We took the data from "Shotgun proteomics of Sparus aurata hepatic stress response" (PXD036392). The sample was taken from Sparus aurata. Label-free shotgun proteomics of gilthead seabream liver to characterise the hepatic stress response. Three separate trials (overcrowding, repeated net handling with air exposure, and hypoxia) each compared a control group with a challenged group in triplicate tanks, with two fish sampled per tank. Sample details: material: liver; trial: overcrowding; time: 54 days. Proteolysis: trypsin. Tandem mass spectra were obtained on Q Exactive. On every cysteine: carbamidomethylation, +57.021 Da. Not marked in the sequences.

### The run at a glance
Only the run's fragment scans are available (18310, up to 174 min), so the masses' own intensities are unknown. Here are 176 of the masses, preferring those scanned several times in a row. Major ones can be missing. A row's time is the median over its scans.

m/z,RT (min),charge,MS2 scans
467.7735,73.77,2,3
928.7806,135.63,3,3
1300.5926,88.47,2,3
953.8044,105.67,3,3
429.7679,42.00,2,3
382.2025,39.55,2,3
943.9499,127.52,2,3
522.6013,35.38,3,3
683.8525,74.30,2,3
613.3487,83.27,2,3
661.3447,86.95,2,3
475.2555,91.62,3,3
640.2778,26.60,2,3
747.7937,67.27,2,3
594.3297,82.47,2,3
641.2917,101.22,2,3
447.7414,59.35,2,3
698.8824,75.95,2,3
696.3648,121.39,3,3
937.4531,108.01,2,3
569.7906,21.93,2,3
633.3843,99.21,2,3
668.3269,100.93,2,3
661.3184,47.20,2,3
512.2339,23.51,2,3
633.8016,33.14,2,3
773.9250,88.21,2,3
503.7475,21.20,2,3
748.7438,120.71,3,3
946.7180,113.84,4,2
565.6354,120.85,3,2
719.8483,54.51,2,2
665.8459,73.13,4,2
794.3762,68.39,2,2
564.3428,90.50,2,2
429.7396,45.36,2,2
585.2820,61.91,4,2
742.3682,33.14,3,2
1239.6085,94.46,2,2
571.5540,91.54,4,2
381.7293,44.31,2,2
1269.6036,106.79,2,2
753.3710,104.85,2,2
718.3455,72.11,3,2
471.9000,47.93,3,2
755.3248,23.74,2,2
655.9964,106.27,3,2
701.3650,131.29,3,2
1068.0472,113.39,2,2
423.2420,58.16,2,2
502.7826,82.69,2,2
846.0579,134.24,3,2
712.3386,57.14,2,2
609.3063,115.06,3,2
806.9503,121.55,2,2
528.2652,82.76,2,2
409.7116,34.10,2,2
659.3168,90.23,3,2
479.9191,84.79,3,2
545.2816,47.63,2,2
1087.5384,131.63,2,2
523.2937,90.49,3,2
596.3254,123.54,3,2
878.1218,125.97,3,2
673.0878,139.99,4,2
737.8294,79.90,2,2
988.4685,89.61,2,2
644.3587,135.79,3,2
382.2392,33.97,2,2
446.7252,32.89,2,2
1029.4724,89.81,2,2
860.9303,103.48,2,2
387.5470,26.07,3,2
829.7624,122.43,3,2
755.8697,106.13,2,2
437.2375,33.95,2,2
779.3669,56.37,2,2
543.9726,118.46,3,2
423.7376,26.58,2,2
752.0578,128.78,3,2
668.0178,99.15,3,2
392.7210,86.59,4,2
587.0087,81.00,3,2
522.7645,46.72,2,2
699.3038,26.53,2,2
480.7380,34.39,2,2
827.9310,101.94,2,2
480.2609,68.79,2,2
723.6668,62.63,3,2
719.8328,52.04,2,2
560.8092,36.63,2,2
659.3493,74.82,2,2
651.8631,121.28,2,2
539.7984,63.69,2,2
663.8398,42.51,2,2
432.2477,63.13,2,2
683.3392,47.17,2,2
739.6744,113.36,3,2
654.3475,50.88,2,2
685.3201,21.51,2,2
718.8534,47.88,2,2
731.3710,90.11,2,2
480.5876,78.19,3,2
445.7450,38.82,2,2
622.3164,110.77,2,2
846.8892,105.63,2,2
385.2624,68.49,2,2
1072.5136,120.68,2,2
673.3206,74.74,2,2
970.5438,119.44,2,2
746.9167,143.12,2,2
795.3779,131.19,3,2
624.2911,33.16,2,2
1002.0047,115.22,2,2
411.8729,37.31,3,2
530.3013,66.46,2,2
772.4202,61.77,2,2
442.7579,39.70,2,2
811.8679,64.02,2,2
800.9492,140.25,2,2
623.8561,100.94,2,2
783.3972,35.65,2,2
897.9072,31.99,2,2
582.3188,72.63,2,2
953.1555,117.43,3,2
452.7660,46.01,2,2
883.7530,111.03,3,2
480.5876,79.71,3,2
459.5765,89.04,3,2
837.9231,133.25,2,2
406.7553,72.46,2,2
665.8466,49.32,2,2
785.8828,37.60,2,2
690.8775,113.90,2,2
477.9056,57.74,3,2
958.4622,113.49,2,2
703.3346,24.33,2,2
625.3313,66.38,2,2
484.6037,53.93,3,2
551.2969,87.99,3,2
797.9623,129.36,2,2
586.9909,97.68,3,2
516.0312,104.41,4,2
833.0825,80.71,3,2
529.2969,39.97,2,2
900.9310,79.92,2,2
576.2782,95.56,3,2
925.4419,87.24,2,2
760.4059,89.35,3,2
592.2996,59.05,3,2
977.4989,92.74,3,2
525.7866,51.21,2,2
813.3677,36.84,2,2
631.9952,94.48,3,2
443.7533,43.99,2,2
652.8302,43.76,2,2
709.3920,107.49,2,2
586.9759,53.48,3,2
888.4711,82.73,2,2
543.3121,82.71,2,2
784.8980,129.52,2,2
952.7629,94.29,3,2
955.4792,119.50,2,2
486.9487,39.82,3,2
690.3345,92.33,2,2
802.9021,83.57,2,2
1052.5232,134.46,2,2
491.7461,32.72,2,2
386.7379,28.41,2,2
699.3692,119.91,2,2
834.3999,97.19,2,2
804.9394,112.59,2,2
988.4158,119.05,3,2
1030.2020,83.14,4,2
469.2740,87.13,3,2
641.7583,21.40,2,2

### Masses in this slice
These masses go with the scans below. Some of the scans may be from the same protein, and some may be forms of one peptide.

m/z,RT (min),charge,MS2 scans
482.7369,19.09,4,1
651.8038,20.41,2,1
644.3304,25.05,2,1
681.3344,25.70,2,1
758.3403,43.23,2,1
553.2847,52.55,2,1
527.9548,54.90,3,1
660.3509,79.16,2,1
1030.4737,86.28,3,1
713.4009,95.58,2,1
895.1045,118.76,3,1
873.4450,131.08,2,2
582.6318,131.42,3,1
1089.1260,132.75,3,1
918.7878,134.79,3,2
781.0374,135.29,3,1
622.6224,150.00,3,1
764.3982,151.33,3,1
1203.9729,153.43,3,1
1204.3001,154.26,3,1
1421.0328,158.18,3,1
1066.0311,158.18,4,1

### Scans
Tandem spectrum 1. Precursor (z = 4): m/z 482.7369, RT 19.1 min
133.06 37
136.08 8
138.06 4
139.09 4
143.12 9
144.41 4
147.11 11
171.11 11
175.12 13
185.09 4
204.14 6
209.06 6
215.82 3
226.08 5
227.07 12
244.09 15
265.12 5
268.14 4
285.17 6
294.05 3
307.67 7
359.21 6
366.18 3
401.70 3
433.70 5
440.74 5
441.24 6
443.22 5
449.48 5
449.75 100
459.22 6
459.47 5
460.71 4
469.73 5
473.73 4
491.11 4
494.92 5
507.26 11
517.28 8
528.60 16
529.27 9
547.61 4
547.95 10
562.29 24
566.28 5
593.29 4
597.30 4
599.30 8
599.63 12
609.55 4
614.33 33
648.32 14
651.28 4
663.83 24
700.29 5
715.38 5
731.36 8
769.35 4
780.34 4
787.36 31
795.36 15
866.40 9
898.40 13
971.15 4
Best candidate: DQTTRPSEDQRPPASSR, 0.99
Explained peaks:
* 175.12 = y1
* 185.09 = internal PS
* 226.08 = b2-H2O
* 227.07 = b2-NH3
* 244.09 = b2
* 285.17 = internal QR
* 307.67 = y6^2
* 359.21 = internal TTR
* 440.74 = y8-H2O^2
* 441.24 = y8-NH3^2
* 449.75 = y8^2
* 494.92 = y13^3
* 507.26 = y9^2
* 517.28 = y5
* 528.60 = y14^3
* 562.29 = y15^3
* 597.30 = y6-NH3
* 614.33 = y6
* 663.83 = y12^2
* 769.35 = b7-NH3
* 898.40 = b8-NH3

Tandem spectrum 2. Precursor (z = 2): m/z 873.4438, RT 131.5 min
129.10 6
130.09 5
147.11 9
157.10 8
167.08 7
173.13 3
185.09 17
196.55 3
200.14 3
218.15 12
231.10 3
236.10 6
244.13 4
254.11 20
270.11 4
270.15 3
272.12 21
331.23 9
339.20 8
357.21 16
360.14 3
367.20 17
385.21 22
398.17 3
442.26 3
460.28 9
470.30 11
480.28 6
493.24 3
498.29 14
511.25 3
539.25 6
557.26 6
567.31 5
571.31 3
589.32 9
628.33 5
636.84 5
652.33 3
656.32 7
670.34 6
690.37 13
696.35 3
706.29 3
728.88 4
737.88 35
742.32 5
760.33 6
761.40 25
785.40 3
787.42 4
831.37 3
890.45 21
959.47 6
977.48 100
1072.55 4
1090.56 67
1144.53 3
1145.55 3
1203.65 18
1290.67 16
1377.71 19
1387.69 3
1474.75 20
Best candidate: GDVPSSLLSEATEELAK, 0.99
Explained peaks:
* 129.10 = y1-H2O
* 130.09 = y1-NH3
* 147.11 = y1
* 157.10 = internal PS-CO
* 167.08 = internal PS-H2O
* 185.09 = internal PS
* 200.14 = y2-H2O
* 218.15 = y2
* 231.10 = internal TE
* 244.13 = a3
* 254.11 = b3-H2O
* 272.12 = b3
* 331.23 = y3
* 360.14 = internal TEE
* 385.21 = internal PSSL
* 460.28 = y4
* 498.29 = internal PSSLL
* 571.31 = y5-H2O
* 589.32 = y5
* 628.33 = a7
* 636.84 = y12-H2O^2
* 656.32 = b7
* 690.37 = y6
* 728.88 = y14-H2O^2
* 737.88 = y14^2
* 761.40 = y7
* 787.42 = y15^2
* 890.45 = y8
* 959.47 = y9-H2O
* 977.48 = y9
* 1072.55 = y10-H2O
* 1090.56 = y10
* 1203.65 = y11
* 1290.67 = y12
* 1377.71 = y13
* 1474.75 = y14

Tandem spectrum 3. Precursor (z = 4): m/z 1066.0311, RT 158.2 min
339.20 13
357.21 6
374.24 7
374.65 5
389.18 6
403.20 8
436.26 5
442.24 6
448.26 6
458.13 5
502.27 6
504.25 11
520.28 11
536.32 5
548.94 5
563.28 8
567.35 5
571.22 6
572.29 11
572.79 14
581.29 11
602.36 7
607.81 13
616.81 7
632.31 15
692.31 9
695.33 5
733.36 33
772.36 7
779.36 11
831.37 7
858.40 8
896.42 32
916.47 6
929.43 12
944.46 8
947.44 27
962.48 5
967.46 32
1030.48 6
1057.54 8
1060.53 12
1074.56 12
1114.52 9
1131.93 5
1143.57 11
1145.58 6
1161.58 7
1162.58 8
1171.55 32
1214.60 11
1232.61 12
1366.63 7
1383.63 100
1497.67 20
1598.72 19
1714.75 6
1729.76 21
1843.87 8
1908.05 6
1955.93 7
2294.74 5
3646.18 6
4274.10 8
Best candidate: IATAYGSDPALTAILNNMDIFLLIMTNPDGFAYTQTNNR, 0.99
Explained peaks:
* 339.20 = b4-H2O
* 357.21 = b4
* 374.24 = internal IFL
* 403.20 = y3
* 502.27 = b5-H2O
* 504.25 = y4
* 520.28 = b5
* 567.35 = internal PALTAI
* 632.31 = y5
* 692.31 = y12^2
* 733.36 = y6
* 779.36 = b8
* 858.40 = b9-H2O
* 896.42 = y7
* 929.43 = b10-H2O
* 947.44 = b10
* 967.46 = y8
* 1060.53 = b11
* 1114.52 = y9
* 1143.57 = b12-H2O
* 1161.58 = b12
* 1162.58 = b12 13C
* 1171.55 = y10
* 1214.60 = b13-H2O
* 1232.61 = b13
* 1383.63 = y12
* 1497.67 = y13
* 1598.72 = y14
* 1729.76 = y15
* 1955.93 = y17

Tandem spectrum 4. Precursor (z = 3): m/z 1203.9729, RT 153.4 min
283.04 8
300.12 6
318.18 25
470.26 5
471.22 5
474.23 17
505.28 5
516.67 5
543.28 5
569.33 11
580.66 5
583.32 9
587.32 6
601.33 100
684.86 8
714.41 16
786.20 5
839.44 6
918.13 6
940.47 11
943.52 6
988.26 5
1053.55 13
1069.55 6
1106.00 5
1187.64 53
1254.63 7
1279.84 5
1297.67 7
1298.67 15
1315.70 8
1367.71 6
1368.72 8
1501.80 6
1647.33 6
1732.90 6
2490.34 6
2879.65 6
Best candidate: VLEQVQDQLSNLLDVALTESVQPFTQIPSVNGK, 0.90
Explained peaks:
* 318.18 = y3
* 470.26 = b4
* 471.22 = internal QVQD
* 474.23 = internal QPFT
* 569.33 = b5
* 583.32 = y6-H2O
* 587.32 = internal PFTQI
* 601.33 = y6
* 714.41 = y7
* 940.47 = b8
* 943.52 = y9
* 1053.55 = b9
* 1187.64 = y11
* 1254.63 = b11
* 1298.67 = y12-NH3
* 1315.70 = y12
* 1367.71 = b12
* 1368.72 = b12 13C
* 1501.80 = y14

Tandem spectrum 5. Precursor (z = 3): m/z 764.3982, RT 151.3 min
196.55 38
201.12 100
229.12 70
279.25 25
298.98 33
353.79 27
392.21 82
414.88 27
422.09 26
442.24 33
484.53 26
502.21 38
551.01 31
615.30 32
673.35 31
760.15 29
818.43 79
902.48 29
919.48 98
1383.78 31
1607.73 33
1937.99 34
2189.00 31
Best candidate: DLSADIILDMATLTGAQGISTGK, 0.90
Explained peaks:
* 201.12 = a2
* 229.12 = b2
* 392.21 = y4
* 502.21 = b5
* 615.30 = b6
* 673.35 = y7-NH3
* 818.43 = y9
* 919.48 = y10

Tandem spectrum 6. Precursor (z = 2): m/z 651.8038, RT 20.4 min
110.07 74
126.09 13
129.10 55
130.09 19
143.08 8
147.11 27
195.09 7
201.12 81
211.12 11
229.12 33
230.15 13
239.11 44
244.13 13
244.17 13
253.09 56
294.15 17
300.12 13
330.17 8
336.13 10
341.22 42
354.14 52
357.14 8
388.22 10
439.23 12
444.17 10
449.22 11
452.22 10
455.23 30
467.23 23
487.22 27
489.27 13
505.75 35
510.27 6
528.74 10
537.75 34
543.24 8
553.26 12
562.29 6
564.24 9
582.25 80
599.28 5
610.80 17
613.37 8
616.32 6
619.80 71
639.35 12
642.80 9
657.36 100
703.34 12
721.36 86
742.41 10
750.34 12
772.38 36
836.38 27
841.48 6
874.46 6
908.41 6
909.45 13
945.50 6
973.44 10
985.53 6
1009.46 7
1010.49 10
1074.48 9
Best candidate: DITHDPATGTM[+15.9949]K, 0.99
Explained peaks:
* 110.07 = imm. H
* 129.10 = y1-H2O
* 130.09 = y1-NH3
* 147.11 = y1
* 201.12 = a2
* 211.12 = internal TH-CO
* 229.12 = b2
* 230.15 = y2-CH4SO
* 239.11 = internal TH
* 253.09 = internal HD
* 294.15 = y2
* 330.17 = b3
* 336.13 = internal THD-H2O
* 354.14 = internal THD
* 388.22 = y4-CH4SO
* 439.23 = a4
* 449.22 = b4-H2O
* 452.22 = y4
* 455.23 = y9-CH4SO^2
* 467.23 = b4
* 487.22 = y9^2
* 489.27 = y5-CH4SO
* 505.75 = y10-CH4SO^2
* 528.74 = y10-H2O^2
* 537.75 = y10^2
* 553.26 = y5
* 564.24 = b5-H2O
* 582.25 = b5
* 619.80 = precursor-CH4SO^2
* 642.80 = precursor-H2O^2
* 657.36 = y7-CH4SO
* 703.34 = y7-H2O
* 721.36 = y7
* 750.34 = b7
* 772.38 = y8-CH4SO
* 836.38 = y8
* 908.41 = b9
* 909.45 = y9-CH4SO
* 973.44 = y9
* 1009.46 = b10
* 1010.49 = y10-CH4SO
* 1074.48 = y10

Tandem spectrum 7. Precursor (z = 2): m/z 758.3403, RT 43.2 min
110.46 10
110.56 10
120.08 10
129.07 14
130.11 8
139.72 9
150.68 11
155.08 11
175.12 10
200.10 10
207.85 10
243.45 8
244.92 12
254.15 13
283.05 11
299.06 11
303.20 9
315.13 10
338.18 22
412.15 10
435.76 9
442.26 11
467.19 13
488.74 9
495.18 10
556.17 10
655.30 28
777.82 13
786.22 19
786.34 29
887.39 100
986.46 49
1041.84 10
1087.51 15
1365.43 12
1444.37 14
Best candidate: AGADNTVTMTSEYR, 0.99
Explained peaks:
* 129.07 = b2
* 175.12 = y1
* 200.10 = b3
* 315.13 = b4
* 338.18 = y2
* 412.15 = b5-NH3
* 655.30 = y5
* 786.34 = y6
* 887.39 = y7
* 986.46 = y8
* 1087.51 = y9

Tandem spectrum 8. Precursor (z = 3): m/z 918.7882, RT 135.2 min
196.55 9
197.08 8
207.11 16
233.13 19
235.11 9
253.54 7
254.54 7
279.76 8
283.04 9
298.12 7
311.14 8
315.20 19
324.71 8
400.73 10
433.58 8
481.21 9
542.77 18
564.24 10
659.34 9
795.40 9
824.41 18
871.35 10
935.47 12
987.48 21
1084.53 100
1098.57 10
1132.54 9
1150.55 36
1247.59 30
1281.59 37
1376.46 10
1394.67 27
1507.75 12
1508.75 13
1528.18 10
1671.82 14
Best candidate: SFISIHSYSQMLLYPYGYTSTPAK, 0.90
Explained peaks:
* 207.11 = a2
* 235.11 = b2
* 315.20 = y3
* 481.21 = internal YPYG
* 542.77 = y10^2
* 824.41 = y8
* 935.47 = b8
* 987.48 = y9
* 1084.53 = y10
* 1132.54 = b10-H2O
* 1150.55 = b10
* 1247.59 = y11
* 1281.59 = b11
* 1394.67 = b12
* 1507.75 = b13
* 1508.75 = b13 13C

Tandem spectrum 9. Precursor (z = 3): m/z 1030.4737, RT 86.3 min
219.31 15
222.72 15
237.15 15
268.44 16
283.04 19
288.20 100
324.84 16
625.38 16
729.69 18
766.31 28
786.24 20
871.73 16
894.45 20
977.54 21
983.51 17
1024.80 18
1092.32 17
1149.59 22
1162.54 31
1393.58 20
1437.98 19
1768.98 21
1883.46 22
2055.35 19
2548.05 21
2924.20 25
Best candidate: [+42.0106]-ANNTADHPPGNSVAEGNHDGDFGVTVADLR, 0.60; else something unlisted, 0.40
Explained peaks:
* 288.20 = y2
* 766.31 = b7
* 977.54 = y9
* 1024.80 = precursor-NH3^3
* 1149.59 = y11
* 1162.54 = y23^2

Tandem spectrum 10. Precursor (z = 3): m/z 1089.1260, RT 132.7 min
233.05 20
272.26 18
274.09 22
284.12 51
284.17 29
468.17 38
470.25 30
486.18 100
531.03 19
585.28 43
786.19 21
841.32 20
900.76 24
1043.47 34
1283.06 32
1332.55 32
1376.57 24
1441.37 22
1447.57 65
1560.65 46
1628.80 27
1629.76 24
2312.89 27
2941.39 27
Best candidate: SEPDASDPFSFEGPEIIDCEGCQIDWHK, 0.90
Explained peaks:
* 284.12 = internal PDA
* 284.17 = y2
* 470.25 = y3
* 486.18 = internal PDASD
* 585.28 = y4
* 1043.47 = y8
* 1332.55 = y10
* 1447.57 = y11
* 1560.65 = y12

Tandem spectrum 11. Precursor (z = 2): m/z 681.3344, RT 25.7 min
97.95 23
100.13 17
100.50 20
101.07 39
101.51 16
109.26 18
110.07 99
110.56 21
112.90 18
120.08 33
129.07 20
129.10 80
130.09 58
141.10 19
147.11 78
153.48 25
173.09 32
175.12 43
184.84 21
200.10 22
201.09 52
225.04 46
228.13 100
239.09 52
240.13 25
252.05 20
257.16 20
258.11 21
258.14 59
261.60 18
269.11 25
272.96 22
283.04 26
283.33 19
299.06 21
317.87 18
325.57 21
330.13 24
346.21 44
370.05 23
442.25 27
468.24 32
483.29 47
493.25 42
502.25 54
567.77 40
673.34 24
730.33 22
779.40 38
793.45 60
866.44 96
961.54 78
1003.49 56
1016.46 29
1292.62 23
Best candidate: GAVMHSFQSAAQK, 0.99
Explained peaks:
* 101.07 = a2
* 110.07 = imm. H
* 120.08 = imm. F
* 129.07 = b2
* 129.10 = y1-H2O
* 130.09 = y1-NH3
* 147.11 = y1
* 200.10 = internal AQ
* 228.13 = b3
* 257.16 = y2-H2O
* 258.14 = y2-NH3
* 269.11 = internal MH
* 346.21 = y3
* 493.25 = y9-H2O^2
* 502.25 = y9^2
* 567.77 = y10^2
* 730.33 = b7
* 779.40 = y7
* 866.44 = y8
* 1003.49 = y9
* 1016.46 = b10

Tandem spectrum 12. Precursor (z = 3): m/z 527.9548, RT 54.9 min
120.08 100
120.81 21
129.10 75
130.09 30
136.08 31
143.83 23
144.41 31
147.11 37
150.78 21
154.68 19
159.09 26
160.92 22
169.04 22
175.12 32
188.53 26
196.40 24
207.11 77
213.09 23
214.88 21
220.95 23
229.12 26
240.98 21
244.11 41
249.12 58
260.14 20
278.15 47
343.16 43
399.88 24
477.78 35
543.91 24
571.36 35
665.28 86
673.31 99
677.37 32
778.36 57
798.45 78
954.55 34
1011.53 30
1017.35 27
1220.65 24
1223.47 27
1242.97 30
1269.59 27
Best candidate: LDNVWGVGGGQRPVK, 0.90
Explained peaks:
* 129.10 = y1-H2O
* 130.09 = y1-NH3
* 147.11 = y1
* 159.09 = imm. W
* 229.12 = b2
* 343.16 = b3
* 477.78 = y10^2
* 677.37 = y13^2
* 798.45 = y8
* 954.55 = y10

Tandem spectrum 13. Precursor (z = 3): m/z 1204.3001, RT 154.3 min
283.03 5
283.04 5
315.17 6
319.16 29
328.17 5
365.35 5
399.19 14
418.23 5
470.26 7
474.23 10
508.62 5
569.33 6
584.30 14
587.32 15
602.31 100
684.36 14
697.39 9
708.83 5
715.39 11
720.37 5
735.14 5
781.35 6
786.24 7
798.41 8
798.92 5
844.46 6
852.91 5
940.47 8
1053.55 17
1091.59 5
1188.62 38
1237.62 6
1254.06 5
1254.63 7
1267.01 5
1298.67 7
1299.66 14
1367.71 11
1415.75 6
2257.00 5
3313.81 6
Compared with scan 4, the neutral mass is about 0.98 Da heavier. Shared peaks include that scan's b4, b5, b8, b9, b11 and b12. Moved by the same mass: scan 4's y3 to 319.16, y6 to 602.31, y7 to 715.39, y11 to 1188.62.
Best candidate: VLEQVQDQLSNLLDVALTESVQPFTQIPSVN[+0.9840]GK, 0.85; else something unlisted, 0.15
Explained peaks:
* 315.17 = internal LSN
* 319.16 = y3
* 399.19 = internal PSVN[+0.9840]
* 418.23 = y4
* 470.26 = b4
* 474.23 = internal QPFT
* 569.33 = b5
* 584.30 = y6-H2O
* 587.32 = internal PFTQI
* 602.31 = y6
* 697.39 = b6
* 715.39 = y7
* 940.47 = b8
* 1053.55 = b9
* 1188.62 = y11
* 1254.63 = b11
* 1298.67 = y12-H2O
* 1299.66 = y12-NH3
* 1367.71 = b12
* 1415.75 = y13

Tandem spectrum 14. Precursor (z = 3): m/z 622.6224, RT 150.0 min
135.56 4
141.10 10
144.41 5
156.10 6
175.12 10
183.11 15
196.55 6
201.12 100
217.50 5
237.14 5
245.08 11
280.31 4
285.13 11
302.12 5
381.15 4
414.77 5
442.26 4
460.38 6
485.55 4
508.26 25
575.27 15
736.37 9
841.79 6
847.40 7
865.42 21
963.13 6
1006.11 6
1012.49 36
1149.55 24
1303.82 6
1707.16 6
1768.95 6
Best candidate: DLEDMIHFELDFWR, 0.90
Explained peaks:
* 175.12 = y1
* 201.12 = a2
* 245.08 = internal ED
* 285.13 = internal HF
* 508.26 = y3
* 575.27 = y8^2
* 736.37 = y5
* 847.40 = y6-H2O
* 865.42 = y6
* 1012.49 = y7
* 1149.55 = y8

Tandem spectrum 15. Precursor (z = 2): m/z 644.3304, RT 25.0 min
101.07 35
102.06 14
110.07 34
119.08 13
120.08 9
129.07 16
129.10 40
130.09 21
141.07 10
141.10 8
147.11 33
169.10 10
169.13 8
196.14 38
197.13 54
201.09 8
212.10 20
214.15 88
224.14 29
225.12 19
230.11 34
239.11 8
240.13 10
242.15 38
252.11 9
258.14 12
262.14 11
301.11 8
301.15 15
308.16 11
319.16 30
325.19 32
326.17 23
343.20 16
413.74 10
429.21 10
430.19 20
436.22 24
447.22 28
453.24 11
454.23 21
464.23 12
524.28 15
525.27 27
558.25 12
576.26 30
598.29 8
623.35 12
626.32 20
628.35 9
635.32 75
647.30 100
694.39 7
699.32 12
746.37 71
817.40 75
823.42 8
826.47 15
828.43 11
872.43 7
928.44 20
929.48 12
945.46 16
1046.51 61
Best candidate: QLTQAVAEQGDK, 0.99
Explained peaks:
* 101.07 = a1
* 102.06 = imm. E
* 129.10 = y1-H2O
* 130.09 = y1-NH3
* 147.11 = y1
* 201.09 = internal AE
* 212.10 = internal TQ-H2O
* 214.15 = a2
* 224.14 = b2-H2O
* 225.12 = b2-NH3
* 230.11 = internal TQ
* 242.15 = b2
* 262.14 = y2
* 301.11 = internal QGD
* 301.15 = y3-H2O
* 319.16 = y3
* 325.19 = b3-H2O
* 326.17 = b3-NH3
* 343.20 = b3
* 429.21 = y4-H2O
* 430.19 = y4-NH3
* 447.22 = y4
* 453.24 = b4-H2O
* 454.23 = b4-NH3
* 464.23 = y9-H2O^2
* 524.28 = b5-H2O
* 525.27 = b5-NH3
* 558.25 = y5-H2O
* 576.26 = y5
* 623.35 = b6-H2O
* 635.32 = precursor-H2O^2
* 647.30 = y6
* 694.39 = b7-H2O
* 746.37 = y7
* 817.40 = y8
* 823.42 = b8-H2O
* 928.44 = y9-NH3
* 945.46 = y9
* 1046.51 = y10

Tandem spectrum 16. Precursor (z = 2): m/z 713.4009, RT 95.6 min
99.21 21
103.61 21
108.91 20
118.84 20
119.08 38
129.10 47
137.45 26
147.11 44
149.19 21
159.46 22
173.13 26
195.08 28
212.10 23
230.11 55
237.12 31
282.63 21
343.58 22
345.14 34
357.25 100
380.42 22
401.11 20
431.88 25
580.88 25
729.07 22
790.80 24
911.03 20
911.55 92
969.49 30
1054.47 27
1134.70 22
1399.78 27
Best candidate: TQDGIALEIQPLK, 0.90
Explained peaks:
* 129.10 = y1-H2O
* 147.11 = y1
* 212.10 = b2-H2O
* 230.11 = b2
* 345.14 = b3
* 357.25 = y3
* 911.55 = y8

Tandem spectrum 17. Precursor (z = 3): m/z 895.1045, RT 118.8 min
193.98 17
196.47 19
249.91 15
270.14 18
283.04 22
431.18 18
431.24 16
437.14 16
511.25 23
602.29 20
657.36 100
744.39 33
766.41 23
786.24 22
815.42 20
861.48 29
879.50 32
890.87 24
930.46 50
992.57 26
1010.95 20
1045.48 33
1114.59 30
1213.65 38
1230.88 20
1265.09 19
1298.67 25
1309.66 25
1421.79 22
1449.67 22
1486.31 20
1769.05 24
Best candidate: HTVEVLSLLSDDVETDDASPGENLK, 0.90
Explained peaks:
* 431.18 = internal LSDD
* 431.24 = b8-H2O^2
* 511.25 = internal PGENL
* 657.36 = y6
* 744.39 = y7
* 766.41 = b7
* 815.42 = y8
* 861.48 = b8-H2O
* 879.50 = b8
* 930.46 = y9
* 992.57 = b9
* 1045.48 = y10
* 1265.09 = y24-NH3^2
* 1309.66 = b12

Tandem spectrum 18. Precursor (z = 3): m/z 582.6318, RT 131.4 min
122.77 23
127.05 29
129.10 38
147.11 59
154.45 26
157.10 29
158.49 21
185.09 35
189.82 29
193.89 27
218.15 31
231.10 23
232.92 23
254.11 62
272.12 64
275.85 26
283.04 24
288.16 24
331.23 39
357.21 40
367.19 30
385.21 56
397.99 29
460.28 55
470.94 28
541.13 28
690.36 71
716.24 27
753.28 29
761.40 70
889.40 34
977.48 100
Same neutral mass as scan 2, in a different charge state and at about the same time. Recurring here: scan 2's b3, y1, y2, y3, y4, y6, y7 and y9.
Best candidate: GDVPSSLLSEATEELAK, 0.99
Explained peaks:
* 129.10 = y1-H2O
* 147.11 = y1
* 157.10 = internal PS-CO
* 185.09 = internal PS
* 218.15 = y2
* 231.10 = internal TE
* 254.11 = b3-H2O
* 272.12 = b3
* 331.23 = y3
* 385.21 = internal PSSL
* 460.28 = y4
* 690.36 = y6
* 761.40 = y7
* 977.48 = y9

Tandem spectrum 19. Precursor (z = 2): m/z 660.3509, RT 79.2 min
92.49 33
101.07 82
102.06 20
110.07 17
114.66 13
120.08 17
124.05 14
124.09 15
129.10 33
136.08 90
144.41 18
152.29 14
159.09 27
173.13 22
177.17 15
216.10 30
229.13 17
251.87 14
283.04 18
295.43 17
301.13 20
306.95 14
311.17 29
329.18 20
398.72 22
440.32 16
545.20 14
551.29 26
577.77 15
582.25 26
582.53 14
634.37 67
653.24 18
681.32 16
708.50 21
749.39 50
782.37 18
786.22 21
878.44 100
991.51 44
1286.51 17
Best candidate: ISQIEDGAFLAR, 0.90
Explained peaks:
* 101.07 = imm. Q
* 102.06 = imm. E
* 120.08 = imm. F
* 173.13 = a2
* 229.13 = y2-NH3
* 311.17 = b3-H2O
* 329.18 = b3
* 551.29 = y10-H2O^2
* 634.37 = y6
* 749.39 = y7
* 878.44 = y8
* 991.51 = y9

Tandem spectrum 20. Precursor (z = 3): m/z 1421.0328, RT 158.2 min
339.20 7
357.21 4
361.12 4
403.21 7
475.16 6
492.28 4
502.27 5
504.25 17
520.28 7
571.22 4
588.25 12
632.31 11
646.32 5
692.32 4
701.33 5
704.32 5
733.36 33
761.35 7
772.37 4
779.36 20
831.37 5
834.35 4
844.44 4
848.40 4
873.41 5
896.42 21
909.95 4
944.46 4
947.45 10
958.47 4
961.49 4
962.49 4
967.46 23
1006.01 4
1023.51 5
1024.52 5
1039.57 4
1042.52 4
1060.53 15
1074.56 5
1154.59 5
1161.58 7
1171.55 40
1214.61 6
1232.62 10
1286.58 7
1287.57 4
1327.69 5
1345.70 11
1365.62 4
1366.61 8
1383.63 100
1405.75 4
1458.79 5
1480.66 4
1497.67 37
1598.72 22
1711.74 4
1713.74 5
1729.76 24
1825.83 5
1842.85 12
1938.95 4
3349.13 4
Same neutral mass as scan 3, in a different charge state and at about the same time. The peaks in common include that scan's y7, y8, y10, y12, y12^2, y13, y14 and y15.
Best candidate: IATAYGSDPALTAILNNMDIFLLIMTNPDGFAYTQTNNR, 0.99
Explained peaks:
* 339.20 = b4-H2O
* 357.21 = b4
* 361.12 = internal NMD
* 403.21 = y3
* 475.16 = internal NNMD
* 492.28 = a5
* 502.27 = b5-H2O
* 504.25 = y4
* 520.28 = b5
* 632.31 = y5
* 646.32 = b7-H2O
* 692.32 = y12^2
* 733.36 = y6
* 761.35 = b8-H2O
* 779.36 = b8
* 896.42 = y7
* 947.45 = b10
* 967.46 = y8
* 1042.52 = b11-H2O
* 1060.53 = b11
* 1161.58 = b12
* 1171.55 = y10
* 1214.61 = b13-H2O
* 1232.62 = b13
* 1286.58 = y11
* 1327.69 = b14-H2O
* 1345.70 = b14
* 1365.62 = y12-H2O
* 1366.61 = y12-NH3
* 1383.63 = y12
* 1458.79 = b15
* 1497.67 = y13
* 1598.72 = y14
* 1711.74 = y15-H2O
* 1729.76 = y15
* 1825.83 = y16-NH3
* 1842.85 = y16

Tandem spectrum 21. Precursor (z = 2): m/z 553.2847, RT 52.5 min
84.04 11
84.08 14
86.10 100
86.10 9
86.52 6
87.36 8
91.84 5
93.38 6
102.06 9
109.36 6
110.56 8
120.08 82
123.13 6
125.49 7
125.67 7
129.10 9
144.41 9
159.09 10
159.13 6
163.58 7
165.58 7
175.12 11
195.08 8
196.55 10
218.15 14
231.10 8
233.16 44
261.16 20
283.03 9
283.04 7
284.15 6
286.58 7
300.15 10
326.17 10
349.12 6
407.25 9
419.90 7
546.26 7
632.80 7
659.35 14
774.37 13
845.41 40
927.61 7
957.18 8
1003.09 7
Best candidate: FLADINQER, 0.99
Explained peaks:
* 84.04 = imm. E-H2O
* 86.10 = imm. L/I
* 102.06 = imm. E
* 120.08 = imm. F
* 175.12 = y1
* 233.16 = a2
* 261.16 = b2
* 300.15 = internal LAD
* 546.26 = y4
* 659.35 = y5
* 774.37 = y6
* 845.41 = y7

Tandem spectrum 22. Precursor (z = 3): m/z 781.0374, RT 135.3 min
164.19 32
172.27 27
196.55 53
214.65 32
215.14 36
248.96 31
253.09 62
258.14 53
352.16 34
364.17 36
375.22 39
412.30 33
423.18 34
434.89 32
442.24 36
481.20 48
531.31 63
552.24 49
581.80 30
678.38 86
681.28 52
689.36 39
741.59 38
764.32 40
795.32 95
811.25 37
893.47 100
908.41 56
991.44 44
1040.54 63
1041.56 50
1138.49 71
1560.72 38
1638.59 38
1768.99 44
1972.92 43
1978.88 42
Best candidate: DHVEAENLTEYFSQFGVVEK, 0.99
Explained peaks:
* 215.14 = internal LT
* 253.09 = b2
* 258.14 = y2-H2O
* 352.16 = b3
* 375.22 = y3
* 481.20 = b4
* 531.31 = y5
* 552.24 = b5
* 678.38 = y6
* 681.28 = b6
* 795.32 = b7
* 893.47 = y8
* 908.41 = b8
* 991.44 = b9-H2O
* 1040.54 = y9
* 1138.49 = b10
* 1972.92 = y17-NH3

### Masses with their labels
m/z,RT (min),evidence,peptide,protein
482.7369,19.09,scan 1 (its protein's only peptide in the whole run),DQTTRPSEDQRPPASSR,sde2 (rests on one peptide)
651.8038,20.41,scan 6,DITHDPATGTM[+15.9949]K,rbp5
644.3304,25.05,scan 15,QLTQAVAEQGDK,MARS1
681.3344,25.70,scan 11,GAVMHSFQSAAQK,MARS1
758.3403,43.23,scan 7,AGADNTVTMTSEYR,si:ch73-22o12.1
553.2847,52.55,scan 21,FLADINQER,PPT1
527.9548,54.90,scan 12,LDNVWGVGGGQRPVK,pdcd4a
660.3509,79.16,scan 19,ISQIEDGAFLAR,ERLIN2
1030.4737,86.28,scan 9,[+42.0106]-ANNTADHPPGNSVAEGNHDGDFGVTVADLR (uncertain),"Calcium-transporting ATPase (A0A671Y332), if the peptide is right"
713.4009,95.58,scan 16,TQDGIALEIQPLK,Calcium-transporting ATPase (A0A671Y332)
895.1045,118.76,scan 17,HTVEVLSLLSDDVETDDASPGENLK,a variant or close relative of gspt1l
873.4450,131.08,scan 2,GDVPSSLLSEATEELAK,MIF
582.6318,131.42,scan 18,GDVPSSLLSEATEELAK,MIF
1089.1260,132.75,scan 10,SEPDASDPFSFEGPEIIDCEGCQIDWHK,nap1l4a
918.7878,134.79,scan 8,SFISIHSYSQMLLYPYGYTSTPAK,CPA1
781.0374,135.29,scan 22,DHVEAENLTEYFSQFGVVEK,RRM domain-containing protein (A0A671Y6Y4)
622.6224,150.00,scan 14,DLEDMIHFELDFWR,CPA1
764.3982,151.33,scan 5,DLSADIILDMATLTGAQGISTGK,NPEPL1
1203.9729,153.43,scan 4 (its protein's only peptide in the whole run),VLEQVQDQLSNLLDVALTESVQPFTQIPSVNGK,SOAT2 (rests on one peptide)
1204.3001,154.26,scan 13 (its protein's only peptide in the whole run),VLEQVQDQLSNLLDVALTESVQPFTQIPSVN[+0.9840]GK,SOAT2 (rests on one peptide)
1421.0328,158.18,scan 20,IATAYGSDPALTAILNNMDIFLLIMTNPDGFAYTQTNNR,CPA1
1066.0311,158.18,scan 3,IATAYGSDPALTAILNNMDIFLLIMTNPDGFAYTQTNNR,CPA1

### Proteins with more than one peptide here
- Scans 3, 8, 14 and 20: 3 peptides of Carboxypeptidase A1 (CPA1, A0A671V097). These scans cover residues 53-66, 209-247 and 314-337 of its 432 residues.
- Scans 11 and 15: 2 peptides of Methionine--tRNA ligase, cytoplasmic (MARS1, A0A671Y775). These scans cover residues 173-185 and 874-885 of its 931 residues.